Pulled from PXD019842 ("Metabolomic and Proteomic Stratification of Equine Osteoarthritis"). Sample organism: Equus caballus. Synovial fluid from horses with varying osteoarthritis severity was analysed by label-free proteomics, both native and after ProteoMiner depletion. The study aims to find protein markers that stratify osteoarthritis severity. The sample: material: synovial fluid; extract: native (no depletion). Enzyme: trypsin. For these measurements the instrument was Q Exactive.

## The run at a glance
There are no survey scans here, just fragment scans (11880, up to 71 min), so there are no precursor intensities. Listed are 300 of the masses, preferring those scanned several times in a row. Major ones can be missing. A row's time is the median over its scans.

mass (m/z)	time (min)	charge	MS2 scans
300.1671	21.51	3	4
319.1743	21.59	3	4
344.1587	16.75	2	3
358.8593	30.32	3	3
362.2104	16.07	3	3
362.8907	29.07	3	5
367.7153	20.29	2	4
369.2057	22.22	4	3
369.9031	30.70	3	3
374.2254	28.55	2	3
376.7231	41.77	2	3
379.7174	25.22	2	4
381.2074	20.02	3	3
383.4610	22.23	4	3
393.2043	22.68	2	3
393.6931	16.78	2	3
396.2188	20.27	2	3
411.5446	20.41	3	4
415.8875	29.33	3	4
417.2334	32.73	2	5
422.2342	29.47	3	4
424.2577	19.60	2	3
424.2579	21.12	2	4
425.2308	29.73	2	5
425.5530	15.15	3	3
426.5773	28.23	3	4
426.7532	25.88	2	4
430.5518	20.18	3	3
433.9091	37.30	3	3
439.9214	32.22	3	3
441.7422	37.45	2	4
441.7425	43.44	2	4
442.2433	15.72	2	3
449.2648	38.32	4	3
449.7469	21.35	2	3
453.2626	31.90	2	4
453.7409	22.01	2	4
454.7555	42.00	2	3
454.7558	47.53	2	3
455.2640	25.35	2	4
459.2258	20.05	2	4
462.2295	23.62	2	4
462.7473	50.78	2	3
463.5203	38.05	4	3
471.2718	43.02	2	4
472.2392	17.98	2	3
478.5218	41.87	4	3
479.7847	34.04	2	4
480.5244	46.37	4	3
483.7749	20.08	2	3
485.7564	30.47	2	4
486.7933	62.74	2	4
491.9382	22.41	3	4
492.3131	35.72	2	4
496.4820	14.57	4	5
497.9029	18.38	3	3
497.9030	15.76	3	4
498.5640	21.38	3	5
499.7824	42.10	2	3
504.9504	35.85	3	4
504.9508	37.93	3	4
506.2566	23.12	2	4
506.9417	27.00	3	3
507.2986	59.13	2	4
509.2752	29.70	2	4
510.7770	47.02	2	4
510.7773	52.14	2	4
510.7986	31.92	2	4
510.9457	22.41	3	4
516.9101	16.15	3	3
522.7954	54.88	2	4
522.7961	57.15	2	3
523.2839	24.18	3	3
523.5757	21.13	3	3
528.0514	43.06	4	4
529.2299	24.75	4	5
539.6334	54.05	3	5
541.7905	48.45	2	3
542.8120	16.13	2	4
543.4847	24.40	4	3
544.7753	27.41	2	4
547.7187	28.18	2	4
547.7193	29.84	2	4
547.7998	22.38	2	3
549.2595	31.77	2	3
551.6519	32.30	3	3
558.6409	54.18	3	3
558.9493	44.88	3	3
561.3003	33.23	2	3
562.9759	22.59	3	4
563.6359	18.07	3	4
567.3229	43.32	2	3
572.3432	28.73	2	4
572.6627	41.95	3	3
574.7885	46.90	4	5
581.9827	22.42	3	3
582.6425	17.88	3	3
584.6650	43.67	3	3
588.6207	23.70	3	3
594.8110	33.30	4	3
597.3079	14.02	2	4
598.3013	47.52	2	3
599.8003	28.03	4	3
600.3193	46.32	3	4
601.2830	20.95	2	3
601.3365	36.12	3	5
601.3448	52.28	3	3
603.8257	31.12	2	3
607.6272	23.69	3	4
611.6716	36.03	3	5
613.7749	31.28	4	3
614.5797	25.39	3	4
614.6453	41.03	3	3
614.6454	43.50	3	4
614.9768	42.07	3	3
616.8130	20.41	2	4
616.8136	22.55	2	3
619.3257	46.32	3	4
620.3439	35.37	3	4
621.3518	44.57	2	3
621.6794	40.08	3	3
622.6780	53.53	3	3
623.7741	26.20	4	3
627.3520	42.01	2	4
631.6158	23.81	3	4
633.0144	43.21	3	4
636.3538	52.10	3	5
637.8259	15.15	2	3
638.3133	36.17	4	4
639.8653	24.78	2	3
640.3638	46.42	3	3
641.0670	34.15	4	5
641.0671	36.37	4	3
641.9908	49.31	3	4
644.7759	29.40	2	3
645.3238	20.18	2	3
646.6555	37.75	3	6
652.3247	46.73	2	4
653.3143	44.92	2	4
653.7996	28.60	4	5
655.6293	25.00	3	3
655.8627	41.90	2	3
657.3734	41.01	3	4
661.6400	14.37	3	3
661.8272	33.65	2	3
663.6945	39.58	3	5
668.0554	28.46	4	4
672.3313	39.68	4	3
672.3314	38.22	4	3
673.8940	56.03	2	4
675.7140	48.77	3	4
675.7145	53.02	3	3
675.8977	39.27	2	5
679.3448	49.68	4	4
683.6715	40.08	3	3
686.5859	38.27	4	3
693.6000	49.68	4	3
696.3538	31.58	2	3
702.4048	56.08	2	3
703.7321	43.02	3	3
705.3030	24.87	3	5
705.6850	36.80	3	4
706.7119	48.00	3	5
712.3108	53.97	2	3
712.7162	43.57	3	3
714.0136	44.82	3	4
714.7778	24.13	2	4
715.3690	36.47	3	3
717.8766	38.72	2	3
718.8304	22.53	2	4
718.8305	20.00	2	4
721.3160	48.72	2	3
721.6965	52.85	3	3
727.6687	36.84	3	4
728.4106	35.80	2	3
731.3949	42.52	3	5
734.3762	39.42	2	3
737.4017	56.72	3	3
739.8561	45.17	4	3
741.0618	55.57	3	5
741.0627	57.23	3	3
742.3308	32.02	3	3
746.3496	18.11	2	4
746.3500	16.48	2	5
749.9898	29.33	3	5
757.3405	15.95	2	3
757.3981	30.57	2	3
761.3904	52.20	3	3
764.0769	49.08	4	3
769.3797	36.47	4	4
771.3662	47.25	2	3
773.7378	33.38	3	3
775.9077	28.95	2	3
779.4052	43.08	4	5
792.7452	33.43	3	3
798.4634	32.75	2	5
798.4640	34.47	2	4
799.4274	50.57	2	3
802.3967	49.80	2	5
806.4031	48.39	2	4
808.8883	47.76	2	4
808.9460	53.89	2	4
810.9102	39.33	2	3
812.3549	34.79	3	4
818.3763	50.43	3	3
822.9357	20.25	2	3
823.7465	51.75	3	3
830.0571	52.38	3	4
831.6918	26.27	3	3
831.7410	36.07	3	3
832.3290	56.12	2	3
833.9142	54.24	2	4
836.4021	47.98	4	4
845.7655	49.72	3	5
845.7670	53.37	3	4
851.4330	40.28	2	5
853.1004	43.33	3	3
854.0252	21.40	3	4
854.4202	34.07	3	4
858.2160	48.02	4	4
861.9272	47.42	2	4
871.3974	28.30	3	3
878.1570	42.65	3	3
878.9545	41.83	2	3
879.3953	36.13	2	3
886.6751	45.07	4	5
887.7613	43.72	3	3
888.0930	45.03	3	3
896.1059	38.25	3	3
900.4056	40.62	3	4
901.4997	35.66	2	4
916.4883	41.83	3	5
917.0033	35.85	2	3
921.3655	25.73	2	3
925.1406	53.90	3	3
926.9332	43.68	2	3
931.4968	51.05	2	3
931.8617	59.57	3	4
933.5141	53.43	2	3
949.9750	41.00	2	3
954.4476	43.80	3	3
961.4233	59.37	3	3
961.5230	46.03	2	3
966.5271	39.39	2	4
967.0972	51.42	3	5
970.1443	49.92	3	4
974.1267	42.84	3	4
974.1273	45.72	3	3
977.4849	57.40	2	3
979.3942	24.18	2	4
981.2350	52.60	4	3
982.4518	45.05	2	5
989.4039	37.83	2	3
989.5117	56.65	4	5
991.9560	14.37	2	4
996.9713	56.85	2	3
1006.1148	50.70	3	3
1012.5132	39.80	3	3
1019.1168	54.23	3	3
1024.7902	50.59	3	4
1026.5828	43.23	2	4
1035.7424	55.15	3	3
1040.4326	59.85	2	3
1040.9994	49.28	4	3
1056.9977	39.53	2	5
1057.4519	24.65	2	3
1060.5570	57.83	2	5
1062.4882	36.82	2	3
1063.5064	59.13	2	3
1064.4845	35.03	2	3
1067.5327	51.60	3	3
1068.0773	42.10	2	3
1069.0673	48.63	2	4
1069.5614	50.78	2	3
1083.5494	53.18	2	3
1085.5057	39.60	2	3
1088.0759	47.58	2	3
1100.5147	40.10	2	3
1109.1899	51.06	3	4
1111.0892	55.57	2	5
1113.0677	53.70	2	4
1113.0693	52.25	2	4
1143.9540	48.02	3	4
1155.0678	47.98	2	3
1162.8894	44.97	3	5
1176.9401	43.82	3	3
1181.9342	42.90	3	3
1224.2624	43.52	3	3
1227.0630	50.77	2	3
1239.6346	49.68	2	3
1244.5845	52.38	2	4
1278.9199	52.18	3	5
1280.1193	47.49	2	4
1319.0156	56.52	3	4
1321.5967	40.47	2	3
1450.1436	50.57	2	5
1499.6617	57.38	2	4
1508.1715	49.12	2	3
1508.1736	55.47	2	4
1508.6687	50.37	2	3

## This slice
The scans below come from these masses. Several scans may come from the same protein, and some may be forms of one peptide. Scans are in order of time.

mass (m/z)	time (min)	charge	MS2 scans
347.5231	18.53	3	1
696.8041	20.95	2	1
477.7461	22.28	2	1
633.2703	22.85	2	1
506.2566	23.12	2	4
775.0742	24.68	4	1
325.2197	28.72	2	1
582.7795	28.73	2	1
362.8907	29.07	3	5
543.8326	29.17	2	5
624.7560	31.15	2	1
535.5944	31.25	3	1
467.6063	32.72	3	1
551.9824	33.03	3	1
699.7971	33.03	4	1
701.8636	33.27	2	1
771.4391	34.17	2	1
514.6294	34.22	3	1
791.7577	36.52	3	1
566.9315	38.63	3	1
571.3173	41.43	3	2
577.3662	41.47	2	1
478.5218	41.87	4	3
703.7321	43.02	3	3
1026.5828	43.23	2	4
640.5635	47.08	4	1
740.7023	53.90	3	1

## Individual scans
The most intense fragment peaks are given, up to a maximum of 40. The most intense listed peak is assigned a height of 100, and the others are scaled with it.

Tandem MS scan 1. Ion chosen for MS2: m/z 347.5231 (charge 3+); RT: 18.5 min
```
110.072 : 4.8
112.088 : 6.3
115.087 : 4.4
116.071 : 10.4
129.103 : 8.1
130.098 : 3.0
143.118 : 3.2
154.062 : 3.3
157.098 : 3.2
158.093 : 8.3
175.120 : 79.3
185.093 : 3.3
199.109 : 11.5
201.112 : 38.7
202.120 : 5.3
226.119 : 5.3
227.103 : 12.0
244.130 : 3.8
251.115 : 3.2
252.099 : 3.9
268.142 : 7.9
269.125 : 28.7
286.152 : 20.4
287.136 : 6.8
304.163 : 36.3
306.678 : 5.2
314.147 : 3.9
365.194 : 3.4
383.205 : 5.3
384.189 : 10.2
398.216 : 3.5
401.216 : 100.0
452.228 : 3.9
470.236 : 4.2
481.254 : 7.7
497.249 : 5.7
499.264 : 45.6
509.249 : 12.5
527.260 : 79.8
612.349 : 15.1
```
Best hit: ERPSGIPER 0.99
Source protein: Immmunoglobulin lambda light chain variable region (IGL, A0A0A1E993)
Fragment ions:
| m/z | ion |
|---|---|
| 112.088 | R-NH3 immonium |
| 157.098 | PS-CO internal |
| 158.093 | y1-NH3 |
| 175.120 | y1 |
| 185.093 | PS internal |
| 199.109 | PE-CO internal |
| 201.112 | y3^2 |
| 227.103 | PE internal |
| 268.142 | b2-H2O |
| 269.125 | b2-NH3 |
| 286.152 | b2 |
| 287.136 | y2-NH3 |
| 304.163 | y2 |
| 365.194 | b3-H2O |
| 383.205 | b3 |
| 384.189 | y3-NH3 |
| 398.216 | RPSG internal |
| 401.216 | y3 |
| 452.228 | b4-H2O |
| 470.236 | b4 |
| 499.264 | a5 |
| 509.249 | b5-H2O |
| 527.260 | b5 |

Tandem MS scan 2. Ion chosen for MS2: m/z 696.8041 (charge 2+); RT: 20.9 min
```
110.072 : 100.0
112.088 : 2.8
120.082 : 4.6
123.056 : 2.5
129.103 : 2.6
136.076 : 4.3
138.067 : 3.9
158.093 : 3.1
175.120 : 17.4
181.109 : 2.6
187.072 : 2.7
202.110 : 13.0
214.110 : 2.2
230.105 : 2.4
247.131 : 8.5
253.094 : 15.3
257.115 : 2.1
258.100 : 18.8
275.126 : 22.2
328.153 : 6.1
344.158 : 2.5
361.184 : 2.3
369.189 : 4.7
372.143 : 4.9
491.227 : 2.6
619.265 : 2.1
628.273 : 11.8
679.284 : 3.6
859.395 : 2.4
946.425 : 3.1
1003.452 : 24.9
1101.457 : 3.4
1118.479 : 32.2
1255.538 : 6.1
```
Best hit: HHDGSYSTFGER 0.99
Source protein: Alpha-2-macroglobulin (A2M, F6RI47)
Fragment ions:
| m/z | ion |
|---|---|
| 110.072 | H immonium |
| 112.088 | R-NH3 immonium |
| 120.082 | F immonium |
| 136.076 | Y immonium |
| 158.093 | y1-NH3 |
| 175.120 | y1 |
| 187.072 | GE internal |
| 247.131 | a2 |
| 253.094 | HD internal |
| 257.115 | b2-H2O |
| 275.126 | b2 |
| 344.158 | y3-NH3 |
| 361.184 | y3 |
| 372.143 | b3-H2O |
| 491.227 | y4-NH3 |
| 619.265 | y11-H2O^2 |
| 628.273 | y11^2 |
| 859.395 | y7 |
| 946.425 | y8 |
| 1003.452 | y9 |
| 1101.457 | y10-NH3 |
| 1118.479 | y10 |
| 1255.538 | y11 |

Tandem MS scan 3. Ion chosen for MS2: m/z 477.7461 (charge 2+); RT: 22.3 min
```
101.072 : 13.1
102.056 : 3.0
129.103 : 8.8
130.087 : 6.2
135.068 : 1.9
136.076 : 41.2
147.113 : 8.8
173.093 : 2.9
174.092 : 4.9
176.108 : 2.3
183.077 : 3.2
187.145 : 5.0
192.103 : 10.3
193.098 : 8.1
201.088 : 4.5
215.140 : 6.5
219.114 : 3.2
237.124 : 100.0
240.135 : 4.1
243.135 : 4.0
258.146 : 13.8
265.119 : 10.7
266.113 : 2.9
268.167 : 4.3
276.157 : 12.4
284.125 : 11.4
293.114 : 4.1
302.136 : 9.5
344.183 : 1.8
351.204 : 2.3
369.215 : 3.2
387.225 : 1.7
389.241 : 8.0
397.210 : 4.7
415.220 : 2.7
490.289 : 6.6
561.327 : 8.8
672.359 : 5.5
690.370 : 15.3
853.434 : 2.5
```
Best hit: TYEATLEK 0.99
Source protein: Albumin (ALB, P35747)
Fragment ions:
| m/z | ion |
|---|---|
| 102.056 | E immonium |
| 129.103 | y1-H2O |
| 130.087 | y1-NH3 |
| 136.076 | Y immonium |
| 147.113 | y1 |
| 173.093 | AT internal |
| 183.077 | EA-H2O internal |
| 187.145 | TL-CO internal |
| 201.088 | EA internal |
| 215.140 | TL internal |
| 237.124 | a2 |
| 243.135 | LE internal |
| 258.146 | y2-H2O |
| 265.119 | b2 |
| 276.157 | y2 |
| 284.125 | EAT-H2O internal |
| 293.114 | YE internal |
| 302.136 | EAT internal |
| 344.183 | TLE internal |
| 389.241 | y3 |
| 415.220 | EATL internal |
| 490.289 | y4 |
| 561.327 | y5 |
| 672.359 | y6-H2O |
| 690.370 | y6 |
| 853.434 | y7 |

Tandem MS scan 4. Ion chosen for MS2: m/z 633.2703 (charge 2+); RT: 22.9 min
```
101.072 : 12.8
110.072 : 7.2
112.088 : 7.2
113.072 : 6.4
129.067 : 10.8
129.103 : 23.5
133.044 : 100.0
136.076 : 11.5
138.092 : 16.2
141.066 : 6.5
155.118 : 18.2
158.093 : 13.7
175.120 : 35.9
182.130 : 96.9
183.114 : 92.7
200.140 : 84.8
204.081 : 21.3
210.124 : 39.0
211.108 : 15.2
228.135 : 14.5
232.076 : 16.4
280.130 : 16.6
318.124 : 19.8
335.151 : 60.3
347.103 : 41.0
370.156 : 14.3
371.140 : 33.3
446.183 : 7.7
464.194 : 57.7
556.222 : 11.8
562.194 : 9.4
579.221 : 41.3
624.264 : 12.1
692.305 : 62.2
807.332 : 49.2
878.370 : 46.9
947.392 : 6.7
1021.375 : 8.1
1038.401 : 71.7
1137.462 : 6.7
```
Best hit: QVC[Carbamidomethyl]ADIDEC[Carbamidomethyl]R 0.99
Source protein: Thrombospondin-4 (THBS4, F7E0P3)
Fragment ions:
| m/z | ion |
|---|---|
| 101.072 | a1 |
| 112.088 | R-NH3 immonium |
| 133.044 | C(cam) immonium |
| 158.093 | y1-NH3 |
| 175.120 | y1 |
| 200.140 | a2 |
| 204.081 | C[Carbamidomethyl]A-CO internal |
| 210.124 | b2-H2O |
| 211.108 | b2-NH3 |
| 228.135 | b2 |
| 232.076 | C[Carbamidomethyl]A internal |
| 318.124 | y2-NH3 |
| 335.151 | y2 |
| 347.103 | C[Carbamidomethyl]AD internal |
| 370.156 | b3-H2O |
| 371.140 | b3-NH3 |
| 446.183 | y3-H2O |
| 464.194 | y3 |
| 556.222 | b5-H2O |
| 562.194 | y4-NH3 |
| 579.221 | y4 |
| 624.264 | parent-H2O^2 |
| 692.305 | y5 |
| 807.332 | y6 |
| 878.370 | y7 |
| 1021.375 | y8-NH3 |
| 1038.401 | y8 |
| 1137.462 | y9 |

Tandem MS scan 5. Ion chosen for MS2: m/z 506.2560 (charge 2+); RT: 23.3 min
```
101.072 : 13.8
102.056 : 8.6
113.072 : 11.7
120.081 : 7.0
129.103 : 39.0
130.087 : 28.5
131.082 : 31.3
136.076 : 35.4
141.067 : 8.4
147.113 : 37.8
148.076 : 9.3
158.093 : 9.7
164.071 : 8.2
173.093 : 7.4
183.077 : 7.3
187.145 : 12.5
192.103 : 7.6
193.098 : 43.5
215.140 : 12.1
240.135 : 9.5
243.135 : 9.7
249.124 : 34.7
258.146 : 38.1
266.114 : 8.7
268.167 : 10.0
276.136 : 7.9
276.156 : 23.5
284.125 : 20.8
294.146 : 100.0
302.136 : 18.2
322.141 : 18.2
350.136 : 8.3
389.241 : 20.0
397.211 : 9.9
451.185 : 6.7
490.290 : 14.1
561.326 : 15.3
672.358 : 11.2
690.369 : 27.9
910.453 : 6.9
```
Best hit: no confident match

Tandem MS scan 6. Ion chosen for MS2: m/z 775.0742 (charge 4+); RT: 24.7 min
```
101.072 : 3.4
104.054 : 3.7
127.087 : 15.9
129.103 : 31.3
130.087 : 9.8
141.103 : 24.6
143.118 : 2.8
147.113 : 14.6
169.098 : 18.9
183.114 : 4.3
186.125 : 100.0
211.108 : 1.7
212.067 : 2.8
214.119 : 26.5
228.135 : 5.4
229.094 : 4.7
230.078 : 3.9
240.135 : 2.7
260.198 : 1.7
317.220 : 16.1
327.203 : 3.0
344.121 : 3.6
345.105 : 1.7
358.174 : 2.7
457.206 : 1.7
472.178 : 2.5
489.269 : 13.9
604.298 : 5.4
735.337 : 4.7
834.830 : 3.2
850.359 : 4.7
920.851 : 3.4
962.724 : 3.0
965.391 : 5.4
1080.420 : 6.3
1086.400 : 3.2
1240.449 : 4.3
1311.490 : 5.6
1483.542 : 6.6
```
Best hit: NVLNNDQKDTDGDGKGDAC[Carbamidomethyl]DDDMDGDGIK 0.99
Source protein: Thrombospondin-4 (THBS4, F7E0P3)
Fragment ions:
| m/z | ion |
|---|---|
| 101.072 | Q immonium |
| 104.054 | M immonium |
| 129.103 | y1-H2O |
| 130.087 | y1-NH3 |
| 147.113 | y1 |
| 186.125 | a2 |
| 214.119 | b2 |
| 228.135 | LN internal |
| 229.094 | NN internal |
| 230.078 | ND internal |
| 260.198 | y2 |
| 317.220 | y3 |
| 327.203 | b3 |
| 344.121 | NND internal |
| 345.105 | DGDG internal |
| 358.174 | GDGK internal |
| 457.206 | LNND internal |
| 472.178 | NNDQ internal |
| 489.269 | y5 |
| 604.298 | y6 |
| 735.337 | y7 |
| 834.830 | y16^2 |
| 850.359 | y8 |
| 920.851 | y18^2 |
| 965.391 | y9 |
| 1080.420 | y10 |
| 1086.400 | y21^2 |
| 1240.449 | y11 |
| 1311.490 | y12 |
| 1483.542 | y14 |

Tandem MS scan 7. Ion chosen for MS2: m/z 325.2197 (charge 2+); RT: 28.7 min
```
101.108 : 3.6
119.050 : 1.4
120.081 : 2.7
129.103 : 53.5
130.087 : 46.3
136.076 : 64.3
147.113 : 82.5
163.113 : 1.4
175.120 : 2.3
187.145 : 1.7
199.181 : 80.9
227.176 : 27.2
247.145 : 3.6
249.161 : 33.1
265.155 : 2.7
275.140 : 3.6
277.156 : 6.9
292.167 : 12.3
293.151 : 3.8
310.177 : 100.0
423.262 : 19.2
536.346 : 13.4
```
Best hit: no peptide assigned

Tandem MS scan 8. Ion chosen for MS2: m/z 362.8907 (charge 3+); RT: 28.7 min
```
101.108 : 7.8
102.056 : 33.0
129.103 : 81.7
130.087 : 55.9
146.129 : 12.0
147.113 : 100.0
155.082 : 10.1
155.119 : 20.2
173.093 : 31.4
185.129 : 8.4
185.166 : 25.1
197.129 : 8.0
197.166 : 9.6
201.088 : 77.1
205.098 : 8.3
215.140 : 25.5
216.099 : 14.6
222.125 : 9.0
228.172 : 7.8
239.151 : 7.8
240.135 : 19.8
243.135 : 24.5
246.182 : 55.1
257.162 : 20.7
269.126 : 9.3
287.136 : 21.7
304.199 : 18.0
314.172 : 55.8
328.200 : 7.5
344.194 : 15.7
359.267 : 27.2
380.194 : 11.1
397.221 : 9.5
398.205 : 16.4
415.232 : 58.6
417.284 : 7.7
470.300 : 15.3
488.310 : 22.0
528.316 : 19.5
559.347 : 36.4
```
Best hit: KQSALAELVK 0.99
Source protein: Albumin (ALB, P35747)
Fragment ions:
| m/z | ion |
|---|---|
| 101.108 | a1 |
| 102.056 | E immonium |
| 129.103 | y1-H2O |
| 130.087 | y1-NH3 |
| 147.113 | y1 |
| 173.093 | AE-CO internal |
| 185.129 | AL internal |
| 201.088 | AE internal |
| 215.140 | EL-CO internal |
| 216.099 | QS internal |
| 228.172 | y2-H2O |
| 239.151 | b2-H2O |
| 240.135 | b2-NH3 |
| 243.135 | EL internal |
| 246.182 | y2 |
| 257.162 | b2 |
| 269.126 | QSA-H2O internal |
| 287.136 | QSA internal |
| 314.172 | LAE internal |
| 344.194 | b3 |
| 359.267 | y3 |
| 397.221 | b4-H2O |
| 398.205 | b4-NH3 |
| 415.232 | b4 |
| 470.300 | y4-H2O |
| 488.310 | y4 |
| 528.316 | b5 |
| 559.347 | y5 |

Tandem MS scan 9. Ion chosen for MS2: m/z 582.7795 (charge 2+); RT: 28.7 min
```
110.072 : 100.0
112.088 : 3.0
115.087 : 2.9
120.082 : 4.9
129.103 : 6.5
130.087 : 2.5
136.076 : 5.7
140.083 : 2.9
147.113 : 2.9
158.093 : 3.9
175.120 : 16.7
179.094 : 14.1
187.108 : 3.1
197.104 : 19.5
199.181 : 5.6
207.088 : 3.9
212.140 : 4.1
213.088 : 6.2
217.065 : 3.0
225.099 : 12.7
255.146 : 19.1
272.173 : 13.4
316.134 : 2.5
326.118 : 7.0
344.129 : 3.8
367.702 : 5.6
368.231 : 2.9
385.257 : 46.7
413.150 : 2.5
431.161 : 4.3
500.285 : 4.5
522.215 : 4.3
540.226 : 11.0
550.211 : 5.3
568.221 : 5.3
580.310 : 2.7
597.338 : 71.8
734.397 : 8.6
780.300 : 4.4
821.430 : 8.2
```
Best hit: C[Pyro-carbamidomethyl]TVSHPDLPR 0.70
Source protein: Immunoglobulin heavy constant epsilon (IGHE, A0A9L0S2W4), if the peptide is right
Fragment ions:
| m/z | ion |
|---|---|
| 110.072 | H immonium |
| 112.088 | R-NH3 immonium |
| 158.093 | y1-NH3 |
| 175.120 | y1 |
| 187.108 | VS internal |
| 197.104 | SH-CO internal |
| 207.088 | SH-H2O internal |
| 213.088 | PD internal |
| 217.065 | a2 |
| 225.099 | SH internal |
| 255.146 | y2-NH3 |
| 272.173 | y2 |
| 316.134 | a3 |
| 326.118 | b3-H2O |
| 344.129 | b3 |
| 367.702 | y6^2 |
| 368.231 | y3-NH3 |
| 385.257 | y3 |
| 413.150 | b4-H2O |
| 431.161 | b4 |
| 500.285 | y4 |
| 540.226 | a5 |
| 550.211 | b5-H2O |
| 568.221 | b5 |
| 580.310 | y5-NH3 |
| 597.338 | y5 |
| 734.397 | y6 |
| 780.300 | b7 |
| 821.430 | y7 |

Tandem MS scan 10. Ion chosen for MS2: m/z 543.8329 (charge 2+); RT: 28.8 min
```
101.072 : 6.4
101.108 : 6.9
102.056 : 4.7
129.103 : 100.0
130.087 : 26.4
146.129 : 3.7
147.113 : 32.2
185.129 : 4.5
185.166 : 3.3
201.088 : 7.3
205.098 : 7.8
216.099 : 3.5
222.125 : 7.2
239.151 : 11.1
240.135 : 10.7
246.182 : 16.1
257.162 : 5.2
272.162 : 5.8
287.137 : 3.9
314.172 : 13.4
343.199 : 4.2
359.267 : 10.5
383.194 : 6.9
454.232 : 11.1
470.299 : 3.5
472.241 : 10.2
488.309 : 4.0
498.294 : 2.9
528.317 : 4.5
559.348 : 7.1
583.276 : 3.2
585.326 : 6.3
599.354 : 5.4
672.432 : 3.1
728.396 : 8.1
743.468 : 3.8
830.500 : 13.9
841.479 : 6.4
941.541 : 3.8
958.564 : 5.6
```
Same neutral mass as scan 8, at another charge and at about the same time. Shared peaks include that scan's b2, b5, y1, y2, y3, y4 and y5.
Best hit: KQSALAELVK 0.99
Source protein: Albumin (ALB, P35747)
Fragment ions:
| m/z | ion |
|---|---|
| 101.072 | Q immonium |
| 101.108 | a1 |
| 102.056 | E immonium |
| 129.103 | y1-H2O |
| 130.087 | y1-NH3 |
| 147.113 | y1 |
| 185.129 | AL internal |
| 201.088 | AE internal |
| 216.099 | QS internal |
| 239.151 | b2-H2O |
| 240.135 | b2-NH3 |
| 246.182 | y2 |
| 257.162 | b2 |
| 272.162 | SAL internal |
| 287.137 | QSA internal |
| 314.172 | LAE internal |
| 343.199 | SALA internal |
| 359.267 | y3 |
| 470.299 | y4-H2O |
| 488.309 | y4 |
| 528.317 | b5 |
| 559.348 | y5 |
| 599.354 | b6 |
| 672.432 | y6 |
| 728.396 | b7 |
| 743.468 | y7 |
| 830.500 | y8 |
| 841.479 | b8 |
| 941.541 | y9-NH3 |
| 958.564 | y9 |

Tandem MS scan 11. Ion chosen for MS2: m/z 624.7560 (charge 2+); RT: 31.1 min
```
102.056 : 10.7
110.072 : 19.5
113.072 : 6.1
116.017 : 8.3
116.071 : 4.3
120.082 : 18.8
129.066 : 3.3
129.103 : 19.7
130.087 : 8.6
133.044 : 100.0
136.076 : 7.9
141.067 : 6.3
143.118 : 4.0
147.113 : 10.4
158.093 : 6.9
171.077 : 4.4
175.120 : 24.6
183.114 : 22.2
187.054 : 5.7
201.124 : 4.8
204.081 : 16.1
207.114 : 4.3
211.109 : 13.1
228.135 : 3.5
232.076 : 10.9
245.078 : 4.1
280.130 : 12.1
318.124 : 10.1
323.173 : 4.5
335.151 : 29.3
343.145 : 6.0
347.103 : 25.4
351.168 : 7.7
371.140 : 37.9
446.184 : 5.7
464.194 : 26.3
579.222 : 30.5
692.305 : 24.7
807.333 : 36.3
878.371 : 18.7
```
Compared with scan 4, this peptide measures about 17.03 Da lighter. The peaks in common include scan 4's y1, y2, y3, y4, y5, y6 and y7. Moved by the same mass: scan 4's b2 to 211.109.
Best hit: [Gln->pyro-Glu]-QVC[Carbamidomethyl]ADIDEC[Carbamidomethyl]R 0.99
Source protein: Thrombospondin-4 (THBS4, F7E0P3)
Fragment ions:
| m/z | ion |
|---|---|
| 102.056 | E immonium |
| 133.044 | C(cam) immonium |
| 158.093 | y1-NH3 |
| 175.120 | y1 |
| 183.114 | a2 |
| 204.081 | C[Carbamidomethyl]A-CO internal |
| 211.109 | b2 |
| 232.076 | C[Carbamidomethyl]A internal |
| 245.078 | DE internal |
| 318.124 | y2-NH3 |
| 335.151 | y2 |
| 343.145 | a3 |
| 347.103 | C[Carbamidomethyl]AD internal |
| 371.140 | b3 |
| 446.184 | y3-H2O |
| 464.194 | y3 |
| 579.222 | y4 |
| 692.305 | y5 |
| 807.333 | y6 |
| 878.371 | y7 |

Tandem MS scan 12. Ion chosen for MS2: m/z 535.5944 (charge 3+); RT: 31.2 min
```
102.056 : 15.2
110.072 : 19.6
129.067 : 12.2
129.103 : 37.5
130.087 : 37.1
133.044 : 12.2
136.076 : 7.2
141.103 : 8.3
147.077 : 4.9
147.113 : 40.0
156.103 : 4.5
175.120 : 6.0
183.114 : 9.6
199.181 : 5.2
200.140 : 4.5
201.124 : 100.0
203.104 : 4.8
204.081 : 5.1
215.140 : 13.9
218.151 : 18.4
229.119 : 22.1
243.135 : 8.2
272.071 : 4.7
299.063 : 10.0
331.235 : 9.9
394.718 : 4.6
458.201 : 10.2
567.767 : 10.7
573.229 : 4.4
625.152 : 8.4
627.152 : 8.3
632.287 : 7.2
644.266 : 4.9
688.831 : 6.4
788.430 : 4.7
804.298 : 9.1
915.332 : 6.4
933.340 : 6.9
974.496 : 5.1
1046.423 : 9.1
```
Best hit: DLLEC[Carbamidomethyl]ADDRADLAK 0.99
Source protein: Albumin (ALB, P35747)
Fragment ions:
| m/z | ion |
|---|---|
| 102.056 | E immonium |
| 129.103 | y1-H2O |
| 130.087 | y1-NH3 |
| 133.044 | C(cam) immonium |
| 147.113 | y1 |
| 200.140 | y2-H2O |
| 201.124 | a2 |
| 215.140 | LE-CO internal |
| 218.151 | y2 |
| 229.119 | b2 |
| 243.135 | LE internal |
| 331.235 | y3 |
| 394.718 | y7^2 |
| 458.201 | ADDR internal |
| 567.767 | y10^2 |
| 632.287 | y11^2 |
| 688.831 | y12^2 |
| 788.430 | y7 |
| 974.496 | y9 |

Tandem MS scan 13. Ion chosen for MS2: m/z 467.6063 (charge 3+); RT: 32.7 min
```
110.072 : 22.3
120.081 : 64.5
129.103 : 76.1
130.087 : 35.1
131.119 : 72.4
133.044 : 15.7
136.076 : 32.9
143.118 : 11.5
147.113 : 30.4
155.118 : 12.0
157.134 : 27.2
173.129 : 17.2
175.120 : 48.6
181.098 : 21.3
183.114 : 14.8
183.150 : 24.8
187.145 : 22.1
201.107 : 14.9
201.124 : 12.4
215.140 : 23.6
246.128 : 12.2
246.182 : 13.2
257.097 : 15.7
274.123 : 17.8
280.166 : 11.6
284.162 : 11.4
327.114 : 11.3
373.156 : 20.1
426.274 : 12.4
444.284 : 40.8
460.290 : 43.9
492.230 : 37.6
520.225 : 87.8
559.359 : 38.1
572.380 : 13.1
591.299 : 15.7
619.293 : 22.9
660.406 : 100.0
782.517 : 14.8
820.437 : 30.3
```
Best hit: M[Oxidation]VS[Dehydrated]GFVPLKPTVK 0.80
Source protein: Alpha-2-macroglobulin (A2M, F6RI47), if the peptide is right
Fragment ions:
| m/z | ion |
|---|---|
| 120.081 | F immonium |
| 129.103 | y1-H2O |
| 130.087 | y1-NH3 |
| 147.113 | y1 |
| 183.114 | b2-CH4SO |
| 246.182 | y2 |
| 373.156 | b4 |
| 426.274 | y4-H2O |
| 444.284 | y4 |
| 492.230 | a5 |
| 520.225 | b5 |
| 572.380 | y5 |
| 591.299 | a6 |
| 619.293 | b6 |
| 782.517 | y7 |

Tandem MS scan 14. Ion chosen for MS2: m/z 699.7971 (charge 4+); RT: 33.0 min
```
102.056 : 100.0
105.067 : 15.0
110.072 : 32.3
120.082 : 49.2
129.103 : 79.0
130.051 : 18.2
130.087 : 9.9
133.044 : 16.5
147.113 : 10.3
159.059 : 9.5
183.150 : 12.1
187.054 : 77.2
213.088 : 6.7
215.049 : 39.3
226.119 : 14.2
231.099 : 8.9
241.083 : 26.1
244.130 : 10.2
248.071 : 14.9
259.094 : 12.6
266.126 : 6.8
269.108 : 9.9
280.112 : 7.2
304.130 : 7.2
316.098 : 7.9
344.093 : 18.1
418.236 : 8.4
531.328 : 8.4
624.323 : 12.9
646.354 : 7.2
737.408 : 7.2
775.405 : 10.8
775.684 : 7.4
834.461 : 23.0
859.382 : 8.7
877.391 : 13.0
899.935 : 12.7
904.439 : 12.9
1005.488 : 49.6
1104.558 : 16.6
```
Best hit: C[Pyro-carbamidomethyl]AEESC[Carbamidomethyl]FMHQADDKVTEEDRLDK 0.40
Source protein: Complement C3 (C3, A0A9L0RG95), if the peptide is right
Fragment ions:
| m/z | ion |
|---|---|
| 102.056 | E immonium |
| 110.072 | H immonium |
| 120.082 | F immonium |
| 129.103 | y1-H2O |
| 130.087 | y1-NH3 |
| 133.044 | C(cam) immonium |
| 147.113 | y1 |
| 187.054 | a2 |
| 213.088 | TE-H2O internal |
| 215.049 | b2 |
| 231.099 | TE internal |
| 241.083 | EE-H2O internal |
| 244.130 | y2-H2O |
| 248.071 | SC[Carbamidomethyl] internal |
| 259.094 | EE internal |
| 266.126 | HQ internal |
| 269.108 | MH internal |
| 316.098 | a3 |
| 344.093 | b3 |
| 531.328 | y4 |
| 646.354 | y5 |
| 775.405 | y6 |
| 899.935 | y15^2 |
| 904.439 | y7 |
| 1005.488 | y8 |
| 1104.558 | y9 |

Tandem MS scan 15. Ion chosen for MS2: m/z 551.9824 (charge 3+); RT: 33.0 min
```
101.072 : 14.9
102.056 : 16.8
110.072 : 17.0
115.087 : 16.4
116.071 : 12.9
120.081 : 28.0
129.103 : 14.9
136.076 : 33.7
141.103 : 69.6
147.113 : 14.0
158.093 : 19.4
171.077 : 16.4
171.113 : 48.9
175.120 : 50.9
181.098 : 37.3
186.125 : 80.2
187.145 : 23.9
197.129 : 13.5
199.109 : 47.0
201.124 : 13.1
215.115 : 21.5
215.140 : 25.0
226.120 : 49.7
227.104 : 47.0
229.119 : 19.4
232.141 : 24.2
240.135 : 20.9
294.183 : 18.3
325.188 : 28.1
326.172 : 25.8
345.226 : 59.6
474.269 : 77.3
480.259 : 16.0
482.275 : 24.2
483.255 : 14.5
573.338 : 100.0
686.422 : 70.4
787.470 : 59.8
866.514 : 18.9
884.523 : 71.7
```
Best hit: K[Carboxymethyl]APQVSTPTLVEIGR 0.40 / [Carboxymethyl]-KAPQVSTPTLVEIGR 0.25
The fragments leave the site open.
Source protein: Albumin (ALB, P35747), if the peptide is right
Fragment ions (best match):
| m/z | ion |
|---|---|
| 101.072 | Q immonium |
| 102.056 | E immonium |
| 158.093 | y1-NH3 |
| 171.113 | IG internal |
| 175.120 | y1 |
| 181.098 | TP-H2O internal |
| 187.145 | TL-CO internal |
| 197.129 | TL-H2O internal |
| 199.109 | TP internal |
| 201.124 | VE-CO internal |
| 215.115 | y2-NH3 |
| 215.140 | TL internal |
| 226.120 | PQ internal |
| 229.119 | VE internal |
| 232.141 | y2 |
| 240.135 | b2-H2O |
| 325.188 | PQV internal |
| 345.226 | y3 |
| 474.269 | y4 |
| 483.255 | b4 |
| 573.338 | y5 |
| 686.422 | y6 |
| 787.470 | y7 |
| 866.514 | y8-H2O |
| 884.523 | y8 |

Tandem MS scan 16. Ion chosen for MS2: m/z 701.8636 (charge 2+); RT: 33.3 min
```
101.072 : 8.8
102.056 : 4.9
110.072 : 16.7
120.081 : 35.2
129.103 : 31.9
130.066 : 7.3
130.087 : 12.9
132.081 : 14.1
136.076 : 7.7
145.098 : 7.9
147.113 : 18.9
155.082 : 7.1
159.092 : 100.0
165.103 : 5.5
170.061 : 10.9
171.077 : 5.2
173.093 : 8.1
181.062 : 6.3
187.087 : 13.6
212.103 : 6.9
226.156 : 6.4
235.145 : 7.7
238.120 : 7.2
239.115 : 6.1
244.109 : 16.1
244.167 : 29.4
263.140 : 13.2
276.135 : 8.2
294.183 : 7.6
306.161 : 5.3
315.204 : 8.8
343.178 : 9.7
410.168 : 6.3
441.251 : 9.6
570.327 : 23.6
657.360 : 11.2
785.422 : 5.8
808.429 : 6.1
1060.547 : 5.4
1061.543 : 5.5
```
Best hit: VGWFQQSPGTAPK 0.75
Fragment ions:
| m/z | ion |
|---|---|
| 101.072 | Q immonium |
| 120.081 | F immonium |
| 129.103 | a2 |
| 130.087 | y1-NH3 |
| 145.098 | TA-CO internal |
| 147.113 | y1 |
| 155.082 | PG internal |
| 159.092 | W immonium |
| 173.093 | TA internal |
| 226.156 | y2-H2O |
| 244.109 | GW internal |
| 244.167 | y2 |
| 276.135 | FQ internal |
| 315.204 | y3 |
| 343.178 | b3 |
| 570.327 | y6 |
| 657.360 | y7 |
| 785.422 | y8 |
| 1060.547 | y10 |
| 1061.543 | y10 iso1 |

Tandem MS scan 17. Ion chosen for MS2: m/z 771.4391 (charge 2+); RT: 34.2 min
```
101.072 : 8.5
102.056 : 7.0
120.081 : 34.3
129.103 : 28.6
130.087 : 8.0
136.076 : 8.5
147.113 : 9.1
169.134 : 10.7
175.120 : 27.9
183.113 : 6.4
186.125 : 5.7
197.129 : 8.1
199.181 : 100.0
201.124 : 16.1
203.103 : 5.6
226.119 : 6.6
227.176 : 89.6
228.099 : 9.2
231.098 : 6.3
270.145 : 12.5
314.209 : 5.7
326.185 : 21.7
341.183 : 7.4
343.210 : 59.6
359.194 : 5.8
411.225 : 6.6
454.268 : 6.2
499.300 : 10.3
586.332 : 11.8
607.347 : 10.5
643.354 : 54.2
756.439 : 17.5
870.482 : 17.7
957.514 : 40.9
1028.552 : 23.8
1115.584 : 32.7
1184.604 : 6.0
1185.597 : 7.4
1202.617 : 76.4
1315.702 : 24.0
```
Best hit: LLISSASNLGSGVPAR 0.99
Source protein: Ig-like domain-containing protein (F6TED1)
Fragment ions:
| m/z | ion |
|---|---|
| 169.134 | VP-CO internal |
| 175.120 | y1 |
| 183.113 | IS-H2O internal |
| 197.129 | VP internal |
| 199.181 | a2 |
| 201.124 | IS internal |
| 227.176 | b2 |
| 314.209 | LIS internal |
| 326.185 | y3-NH3 |
| 341.183 | SGVP internal |
| 343.210 | y3 |
| 359.194 | ISSA internal |
| 499.300 | y5 |
| 586.332 | y6 |
| 643.354 | y7 |
| 756.439 | y8 |
| 870.482 | y9 |
| 957.514 | y10 |
| 1028.552 | y11 |
| 1115.584 | y12 |
| 1184.604 | y13-H2O |
| 1185.597 | y13-NH3 |
| 1202.617 | y13 |
| 1315.702 | y14 |

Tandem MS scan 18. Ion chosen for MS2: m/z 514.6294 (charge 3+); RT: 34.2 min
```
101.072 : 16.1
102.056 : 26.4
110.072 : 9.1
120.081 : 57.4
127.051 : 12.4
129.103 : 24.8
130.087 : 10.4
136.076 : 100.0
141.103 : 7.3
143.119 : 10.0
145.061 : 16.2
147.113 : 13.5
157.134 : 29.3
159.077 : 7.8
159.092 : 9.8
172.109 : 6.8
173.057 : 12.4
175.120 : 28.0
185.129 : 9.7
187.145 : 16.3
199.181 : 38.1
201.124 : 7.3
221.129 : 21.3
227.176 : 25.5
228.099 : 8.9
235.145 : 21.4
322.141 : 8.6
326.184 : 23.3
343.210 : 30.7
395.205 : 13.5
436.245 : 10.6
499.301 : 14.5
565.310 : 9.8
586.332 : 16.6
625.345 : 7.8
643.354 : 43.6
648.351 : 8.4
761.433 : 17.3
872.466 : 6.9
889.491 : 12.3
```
The same neutral mass as scan 17, in a different charge state and at about the same time. Shared peaks include that scan's b2, y1, y3, y5, y6 and y7.
Best hit: LLISSASNLGSGVPAR 0.90
Source protein: Ig-like domain-containing protein (F6TED1)
Fragment ions:
| m/z | ion |
|---|---|
| 172.109 | y3^2 |
| 175.120 | y1 |
| 199.181 | a2 |
| 227.176 | b2 |
| 326.184 | y3-NH3 |
| 343.210 | y3 |
| 499.301 | y5 |
| 586.332 | y6 |
| 625.345 | y7-H2O |
| 643.354 | y7 |

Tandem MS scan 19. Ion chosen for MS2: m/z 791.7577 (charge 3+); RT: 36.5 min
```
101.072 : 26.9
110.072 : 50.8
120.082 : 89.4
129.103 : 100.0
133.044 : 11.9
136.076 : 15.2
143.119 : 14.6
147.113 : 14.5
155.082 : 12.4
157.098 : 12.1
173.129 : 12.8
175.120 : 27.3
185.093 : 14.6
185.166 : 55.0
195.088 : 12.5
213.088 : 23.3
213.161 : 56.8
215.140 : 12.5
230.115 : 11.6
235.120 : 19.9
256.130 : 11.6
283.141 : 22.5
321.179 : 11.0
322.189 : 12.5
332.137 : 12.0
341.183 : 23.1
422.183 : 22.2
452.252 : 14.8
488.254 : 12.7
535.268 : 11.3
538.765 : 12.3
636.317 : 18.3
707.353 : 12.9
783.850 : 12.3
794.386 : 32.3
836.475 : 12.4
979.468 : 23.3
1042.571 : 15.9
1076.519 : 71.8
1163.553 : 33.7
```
Best hit: IVLTQSPASLTVSPGQSATISC[Carbamidomethyl]R 0.90
Source protein: Ig-like domain-containing protein (F6TED1)
Fragment ions:
| m/z | ion |
|---|---|
| 101.072 | Q immonium |
| 133.044 | C(cam) immonium |
| 175.120 | y1 |
| 185.166 | a2 |
| 213.161 | b2 |
| 256.130 | SPA internal |
| 283.141 | PGQ internal |
| 341.183 | VSPG internal |
| 422.183 | y3 |
| 535.268 | y4 |
| 538.765 | y10^2 |
| 636.317 | y5 |
| 707.353 | y6 |
| 794.386 | y7 |
| 979.468 | y9 |
| 1076.519 | y10 |
| 1163.553 | y11 |

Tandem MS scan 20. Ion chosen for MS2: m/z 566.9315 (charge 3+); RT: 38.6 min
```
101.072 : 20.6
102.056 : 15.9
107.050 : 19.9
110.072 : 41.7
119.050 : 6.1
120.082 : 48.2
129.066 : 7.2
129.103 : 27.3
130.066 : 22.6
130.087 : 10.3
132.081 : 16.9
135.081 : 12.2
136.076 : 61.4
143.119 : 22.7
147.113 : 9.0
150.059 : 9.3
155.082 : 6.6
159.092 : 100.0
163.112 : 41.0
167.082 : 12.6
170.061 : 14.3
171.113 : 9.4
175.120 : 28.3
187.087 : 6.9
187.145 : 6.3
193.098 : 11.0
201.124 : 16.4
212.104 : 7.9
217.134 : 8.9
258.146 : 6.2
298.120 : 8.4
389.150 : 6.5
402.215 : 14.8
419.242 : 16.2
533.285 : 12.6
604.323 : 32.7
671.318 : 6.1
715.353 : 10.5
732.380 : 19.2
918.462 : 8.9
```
Best hit: QMEQTYWQANPFR 0.99
Source protein: Cartilage oligomeric matrix protein (COMP, F6U3D3)
Fragment ions:
| m/z | ion |
|---|---|
| 101.072 | a1 |
| 102.056 | E immonium |
| 120.082 | F immonium |
| 136.076 | Y immonium |
| 159.092 | W immonium |
| 175.120 | y1 |
| 212.104 | NP internal |
| 389.150 | b3 |
| 402.215 | y3-NH3 |
| 419.242 | y3 |
| 533.285 | y4 |
| 604.323 | y5 |
| 715.353 | y6-NH3 |
| 732.380 | y6 |
| 918.462 | y7 |

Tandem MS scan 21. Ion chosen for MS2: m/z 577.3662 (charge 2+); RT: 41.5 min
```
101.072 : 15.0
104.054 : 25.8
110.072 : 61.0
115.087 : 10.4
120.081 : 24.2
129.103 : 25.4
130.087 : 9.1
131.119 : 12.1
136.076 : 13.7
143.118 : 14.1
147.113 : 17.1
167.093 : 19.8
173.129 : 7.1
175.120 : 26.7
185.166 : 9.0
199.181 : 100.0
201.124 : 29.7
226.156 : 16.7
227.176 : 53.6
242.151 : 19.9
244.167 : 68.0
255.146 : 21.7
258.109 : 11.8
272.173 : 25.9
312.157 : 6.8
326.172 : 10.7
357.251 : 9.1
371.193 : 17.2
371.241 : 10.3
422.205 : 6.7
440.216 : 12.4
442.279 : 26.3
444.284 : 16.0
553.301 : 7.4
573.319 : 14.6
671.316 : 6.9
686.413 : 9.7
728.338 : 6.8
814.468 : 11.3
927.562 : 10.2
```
Best hit: LLLQQ[Deamidated]ISLPK 0.95
Source protein: Alpha-2-macroglobulin (A2M, F6RI47)
Fragment ions:
| m/z | ion |
|---|---|
| 101.072 | Q immonium |
| 129.103 | y1-H2O |
| 130.087 | y1-NH3 |
| 147.113 | y1 |
| 199.181 | a2 |
| 226.156 | y2-H2O |
| 227.176 | b2 |
| 244.167 | y2 |
| 357.251 | y3 |
| 371.193 | LQQ[Deamidated] internal |
| 444.284 | y4 |
| 686.413 | y6 |
| 814.468 | y7 |
| 927.562 | y8 |

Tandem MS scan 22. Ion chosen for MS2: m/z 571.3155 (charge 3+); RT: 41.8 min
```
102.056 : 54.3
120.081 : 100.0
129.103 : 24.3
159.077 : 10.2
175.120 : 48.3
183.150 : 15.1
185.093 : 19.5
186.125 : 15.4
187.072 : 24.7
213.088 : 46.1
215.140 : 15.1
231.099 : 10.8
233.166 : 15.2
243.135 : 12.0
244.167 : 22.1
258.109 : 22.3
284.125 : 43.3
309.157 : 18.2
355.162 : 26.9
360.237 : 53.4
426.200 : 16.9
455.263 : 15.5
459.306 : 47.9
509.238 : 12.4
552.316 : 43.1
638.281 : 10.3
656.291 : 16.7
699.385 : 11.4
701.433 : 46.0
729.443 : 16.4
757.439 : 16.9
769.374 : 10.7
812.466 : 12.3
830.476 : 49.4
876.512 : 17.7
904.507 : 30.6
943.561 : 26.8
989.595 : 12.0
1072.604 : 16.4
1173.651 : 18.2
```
Best hit: LPDAAATELEELVGKR 0.99
Source protein: Vitamin D-binding protein (GC, F6T0P6)
Fragment ions:
| m/z | ion |
|---|---|
| 102.056 | E immonium |
| 175.120 | y1 |
| 183.150 | a2 |
| 258.109 | DAA internal |
| 284.125 | PDA internal |
| 355.162 | PDAA internal |
| 360.237 | y3 |
| 426.200 | PDAAA internal |
| 459.306 | y4 |
| 701.433 | y6 |
| 769.374 | b8 |
| 812.466 | y7-H2O |
| 830.476 | y7 |
| 943.561 | y8 |
| 1072.604 | y9 |
| 1173.651 | y10 |

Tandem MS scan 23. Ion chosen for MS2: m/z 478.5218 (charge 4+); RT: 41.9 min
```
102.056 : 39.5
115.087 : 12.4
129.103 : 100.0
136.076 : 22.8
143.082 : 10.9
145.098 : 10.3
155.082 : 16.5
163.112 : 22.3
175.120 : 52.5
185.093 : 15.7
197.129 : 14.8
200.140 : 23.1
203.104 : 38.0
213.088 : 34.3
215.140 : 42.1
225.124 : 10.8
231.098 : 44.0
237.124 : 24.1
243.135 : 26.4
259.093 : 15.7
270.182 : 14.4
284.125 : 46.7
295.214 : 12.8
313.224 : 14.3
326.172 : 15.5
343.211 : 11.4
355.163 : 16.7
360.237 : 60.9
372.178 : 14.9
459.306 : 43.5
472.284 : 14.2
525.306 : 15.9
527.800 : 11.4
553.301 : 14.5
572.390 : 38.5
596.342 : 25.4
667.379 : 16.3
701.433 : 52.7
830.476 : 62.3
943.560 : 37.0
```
Compared with scan 22, the neutral mass is about 199.13 Da heavier. Shared peaks include scan 22's y1, y3, y4, y6, y7 and y8.
Best hit: AKLPDAAATELEELVGKR 0.99
Source protein: Vitamin D-binding protein (GC, F6T0P6)
Fragment ions:
| m/z | ion |
|---|---|
| 102.056 | E immonium |
| 115.087 | AA-CO internal |
| 143.082 | AA internal |
| 175.120 | y1 |
| 185.093 | PD-CO internal |
| 197.129 | b4-NH3^2 |
| 200.140 | b2 |
| 203.104 | TE-CO internal |
| 213.088 | PD internal |
| 215.140 | EL-CO internal |
| 225.124 | EL-H2O internal |
| 231.098 | TE internal |
| 243.135 | EL internal |
| 259.093 | EE internal |
| 270.182 | LVG internal |
| 284.125 | PDA internal |
| 295.214 | b3-H2O |
| 313.224 | b3 |
| 326.172 | LPD internal |
| 343.211 | y3-NH3 |
| 355.163 | PDAA internal |
| 360.237 | y3 |
| 372.178 | ELE internal |
| 459.306 | y4 |
| 472.284 | y8^2 |
| 525.306 | b5 |
| 527.800 | y9-H2O^2 |
| 572.390 | y5 |
| 596.342 | b6 |
| 667.379 | b7 |
| 701.433 | y6 |
| 830.476 | y7 |
| 943.560 | y8 |

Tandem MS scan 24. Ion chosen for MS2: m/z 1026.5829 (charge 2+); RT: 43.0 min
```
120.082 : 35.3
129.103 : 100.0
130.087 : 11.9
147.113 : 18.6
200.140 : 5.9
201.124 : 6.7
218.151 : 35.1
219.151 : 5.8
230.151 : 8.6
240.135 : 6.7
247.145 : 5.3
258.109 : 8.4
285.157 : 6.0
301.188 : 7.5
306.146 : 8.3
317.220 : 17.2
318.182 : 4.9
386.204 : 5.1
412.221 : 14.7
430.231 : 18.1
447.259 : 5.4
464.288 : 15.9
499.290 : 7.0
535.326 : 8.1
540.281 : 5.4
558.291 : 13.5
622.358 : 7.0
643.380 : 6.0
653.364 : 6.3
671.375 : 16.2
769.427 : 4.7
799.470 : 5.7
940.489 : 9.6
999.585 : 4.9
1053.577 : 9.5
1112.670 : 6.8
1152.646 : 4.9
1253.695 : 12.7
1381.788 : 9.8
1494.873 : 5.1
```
Best hit: ATKEQLKTVLGNFSAFVAK 0.99
Source protein: Albumin (ALB, P35747)
Fragment ions:
| m/z | ion |
|---|---|
| 120.082 | F immonium |
| 129.103 | y1-H2O |
| 130.087 | y1-NH3 |
| 147.113 | y1 |
| 200.140 | y2-H2O |
| 201.124 | y2-NH3 |
| 218.151 | y2 |
| 219.151 | FV-CO internal |
| 230.151 | TK internal |
| 247.145 | FV internal |
| 258.109 | EQ internal |
| 285.157 | LGN internal |
| 301.188 | b3 |
| 306.146 | FSA internal |
| 317.220 | y3 |
| 318.182 | AFV internal |
| 386.204 | KEQ internal |
| 412.221 | b4-H2O |
| 430.231 | b4 |
| 447.259 | y4-NH3 |
| 464.288 | y4 |
| 499.290 | KEQL internal |
| 535.326 | y5 |
| 540.281 | b5-H2O |
| 558.291 | b5 |
| 622.358 | y6 |
| 643.380 | a6 |
| 653.364 | b6-H2O |
| 671.375 | b6 |
| 769.427 | y7 |
| 799.470 | b7 |
| 940.489 | y9 |
| 999.585 | b9 |
| 1053.577 | y10 |
| 1112.670 | b10 |
| 1152.646 | y11 |
| 1253.695 | y12 |
| 1381.788 | y13 |
| 1494.873 | y14 |

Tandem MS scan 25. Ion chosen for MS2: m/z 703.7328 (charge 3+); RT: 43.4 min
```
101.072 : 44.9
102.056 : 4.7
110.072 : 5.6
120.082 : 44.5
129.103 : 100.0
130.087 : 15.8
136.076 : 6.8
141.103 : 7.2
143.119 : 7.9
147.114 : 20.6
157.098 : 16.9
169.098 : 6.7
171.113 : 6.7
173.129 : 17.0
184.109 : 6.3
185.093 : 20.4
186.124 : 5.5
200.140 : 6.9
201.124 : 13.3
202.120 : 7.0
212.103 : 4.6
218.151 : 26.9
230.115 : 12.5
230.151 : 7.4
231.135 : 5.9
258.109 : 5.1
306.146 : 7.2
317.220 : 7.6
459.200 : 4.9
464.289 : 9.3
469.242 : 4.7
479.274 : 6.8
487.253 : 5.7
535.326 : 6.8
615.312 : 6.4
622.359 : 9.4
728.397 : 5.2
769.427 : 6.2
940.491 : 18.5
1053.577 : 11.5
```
Relative to scan 24, this peptide measures about 57.03 Da heavier. Shared peaks include scan 24's y2, y3, y4, y5, y6, y7, y9 and y10. Shifted by that mass: that scan's b4 to 487.253, b5 to 615.312, b6 to 728.397.
Best hit: [Carbamidomethyl]-ATKEQLKTVLGNFSAFVAK 0.75
Source protein: Albumin (ALB, P35747), if the peptide is right
Fragment ions:
| m/z | ion |
|---|---|
| 101.072 | a1 |
| 102.056 | E immonium |
| 120.082 | F immonium |
| 129.103 | y1-H2O |
| 130.087 | y1-NH3 |
| 143.119 | LG-CO internal |
| 147.114 | y1 |
| 171.113 | LG internal |
| 200.140 | y2-H2O |
| 201.124 | y2-NH3 |
| 202.120 | a2 |
| 212.103 | b2-H2O |
| 218.151 | y2 |
| 230.115 | b2 |
| 230.151 | TK internal |
| 258.109 | EQ internal |
| 306.146 | FSA internal |
| 317.220 | y3 |
| 464.289 | y4 |
| 469.242 | b4-H2O |
| 479.274 | b8^2 |
| 487.253 | b4 |
| 535.326 | y5 |
| 615.312 | b5 |
| 622.359 | y6 |
| 728.397 | b6 |
| 769.427 | y7 |
| 940.491 | y9 |
| 1053.577 | y10 |

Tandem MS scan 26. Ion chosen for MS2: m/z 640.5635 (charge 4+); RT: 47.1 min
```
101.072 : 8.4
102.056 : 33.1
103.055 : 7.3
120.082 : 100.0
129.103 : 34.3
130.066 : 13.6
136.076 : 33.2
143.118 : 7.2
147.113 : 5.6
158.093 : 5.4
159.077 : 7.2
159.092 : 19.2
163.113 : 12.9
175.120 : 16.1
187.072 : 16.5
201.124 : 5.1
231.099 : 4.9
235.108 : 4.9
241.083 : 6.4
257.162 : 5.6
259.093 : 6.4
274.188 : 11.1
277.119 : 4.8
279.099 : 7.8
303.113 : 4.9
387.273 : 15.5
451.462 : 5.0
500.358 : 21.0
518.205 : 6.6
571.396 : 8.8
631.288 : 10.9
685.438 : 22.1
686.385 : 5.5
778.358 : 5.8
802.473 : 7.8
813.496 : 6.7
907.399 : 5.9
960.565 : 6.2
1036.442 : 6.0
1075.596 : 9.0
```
Best hit: KNC[Carbamidomethyl]DLFEEVGEYDFQNALIVR 0.99
Source protein: Albumin (ALB, P35747)
Fragment ions:
| m/z | ion |
|---|---|
| 101.072 | Q immonium |
| 102.056 | E immonium |
| 120.082 | F immonium |
| 136.076 | Y immonium |
| 158.093 | y1-NH3 |
| 159.077 | GE-CO internal |
| 175.120 | y1 |
| 187.072 | GE internal |
| 231.099 | EE-CO internal |
| 241.083 | EE-H2O internal |
| 257.162 | y2-NH3 |
| 259.093 | EE internal |
| 274.188 | y2 |
| 277.119 | FE internal |
| 279.099 | YD internal |
| 387.273 | y3 |
| 500.358 | y4 |
| 518.205 | b4 |
| 571.396 | y5 |
| 631.288 | b5 |
| 685.438 | y6 |
| 778.358 | b6 |
| 813.496 | y7 |
| 907.399 | b7 |
| 960.565 | y8 |
| 1036.442 | b8 |
| 1075.596 | y9 |

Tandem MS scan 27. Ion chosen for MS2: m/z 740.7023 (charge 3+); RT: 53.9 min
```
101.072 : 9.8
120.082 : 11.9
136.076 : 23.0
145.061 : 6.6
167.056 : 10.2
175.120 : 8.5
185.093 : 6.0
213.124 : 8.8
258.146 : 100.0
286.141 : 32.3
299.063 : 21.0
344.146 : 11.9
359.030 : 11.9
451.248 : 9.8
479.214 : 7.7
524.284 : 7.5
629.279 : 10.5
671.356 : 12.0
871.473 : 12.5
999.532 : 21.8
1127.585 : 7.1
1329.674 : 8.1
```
Best hit: GDILDDYVTTQGASLFTFTR 0.90
Source protein: Plasminogen (PLG, A0A9L0SQ87)
Fragment ions:
| m/z | ion |
|---|---|
| 101.072 | Q immonium |
| 120.082 | F immonium |
| 136.076 | Y immonium |
| 145.061 | a2 |
| 175.120 | y1 |
| 258.146 | a3 |
| 286.141 | b3 |
| 344.146 | LDD internal |
| 479.214 | DYVT internal |
| 524.284 | y4 |
| 629.279 | b6 |
| 671.356 | y5 |
| 871.473 | y7 |
| 999.532 | y9 |
| 1127.585 | y10 |
| 1329.674 | y12 |

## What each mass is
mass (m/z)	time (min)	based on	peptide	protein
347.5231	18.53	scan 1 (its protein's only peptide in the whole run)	ERPSGIPER	IGL (rests on one peptide)
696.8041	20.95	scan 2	HHDGSYSTFGER	A2M
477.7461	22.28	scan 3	TYEATLEK	ALB
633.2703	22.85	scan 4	QVC[Carbamidomethyl]ADIDEC[Carbamidomethyl]R	THBS4
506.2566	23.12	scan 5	unknown	-
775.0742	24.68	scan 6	NVLNNDQKDTDGDGKGDAC[Carbamidomethyl]DDDMDGDGIK	THBS4
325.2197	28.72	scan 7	unknown	-
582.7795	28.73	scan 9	C[Pyro-carbamidomethyl]TVSHPDLPR (uncertain)	IGHE, if the peptide is right
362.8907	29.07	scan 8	KQSALAELVK	ALB
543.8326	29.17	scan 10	KQSALAELVK	ALB
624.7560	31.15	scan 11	[Gln->pyro-Glu]-QVC[Carbamidomethyl]ADIDEC[Carbamidomethyl]R	THBS4
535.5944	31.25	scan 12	DLLEC[Carbamidomethyl]ADDRADLAK	ALB
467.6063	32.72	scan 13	M[Oxidation]VS[Dehydrated]GFVPLKPTVK (uncertain)	A2M, if the peptide is right
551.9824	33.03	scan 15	K[Carboxymethyl]APQVSTPTLVEIGR (only a guess)	ALB, if the peptide is right
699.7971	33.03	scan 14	C[Pyro-carbamidomethyl]AEESC[Carbamidomethyl]FMHQADDKVTEEDRLDK (only a guess)	Complement C3 (A0A9L0RG95), if the peptide is right
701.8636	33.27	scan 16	VGWFQQSPGTAPK (uncertain)	-
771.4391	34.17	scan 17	LLISSASNLGSGVPAR	Ig-like domain-containing protein (F6TED1)
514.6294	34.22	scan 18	LLISSASNLGSGVPAR	Ig-like domain-containing protein (F6TED1)
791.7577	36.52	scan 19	IVLTQSPASLTVSPGQSATISC[Carbamidomethyl]R	Ig-like domain-containing protein (F6TED1)
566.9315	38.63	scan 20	QMEQTYWQANPFR	COMP
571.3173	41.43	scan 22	LPDAAATELEELVGKR	Vitamin D-binding protein (F6T0P6)
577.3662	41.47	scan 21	LLLQQ[Deamidated]ISLPK	A2M
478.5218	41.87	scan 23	AKLPDAAATELEELVGKR	Vitamin D-binding protein (F6T0P6)
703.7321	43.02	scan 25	[Carbamidomethyl]-ATKEQLKTVLGNFSAFVAK (uncertain)	ALB, if the peptide is right
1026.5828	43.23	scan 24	ATKEQLKTVLGNFSAFVAK	ALB
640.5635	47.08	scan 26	KNC[Carbamidomethyl]DLFEEVGEYDFQNALIVR	ALB
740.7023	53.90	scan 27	GDILDDYVTTQGASLFTFTR	PLG

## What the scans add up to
- Scans 2 and 21: 2 peptides of Alpha-2-macroglobulin (A2M, F6RI47). These scans cover residues 1023-1034 and 1300-1309 of its 1476 residues. Scan 13 may belong here too.
- Scans 3, 8, 10, 12, 24 and 26: 5 peptides of Albumin (ALB, P35747). These scans cover residues 272-285, 375-382, 413-433, 548-557 and 562-580 of its 607 residues. Scans 15 and 25 may belong here too.
- Scans 4, 6 and 11: 2 peptides of Thrombospondin-4 (THBS4, F7E0P3). These scans cover residues 375-384 and 548-576 of its 961 residues.
- Scans 17, 18 and 19: 2 peptides of Ig-like domain-containing protein (F6TED1). These scans cover residues 22-44 and 76-91 of its 142 residues.
- Scans 22 and 23: 2 peptides of Vitamin D-binding protein (GC, F6T0P6). These scans cover residues 442-459 of its 488 residues.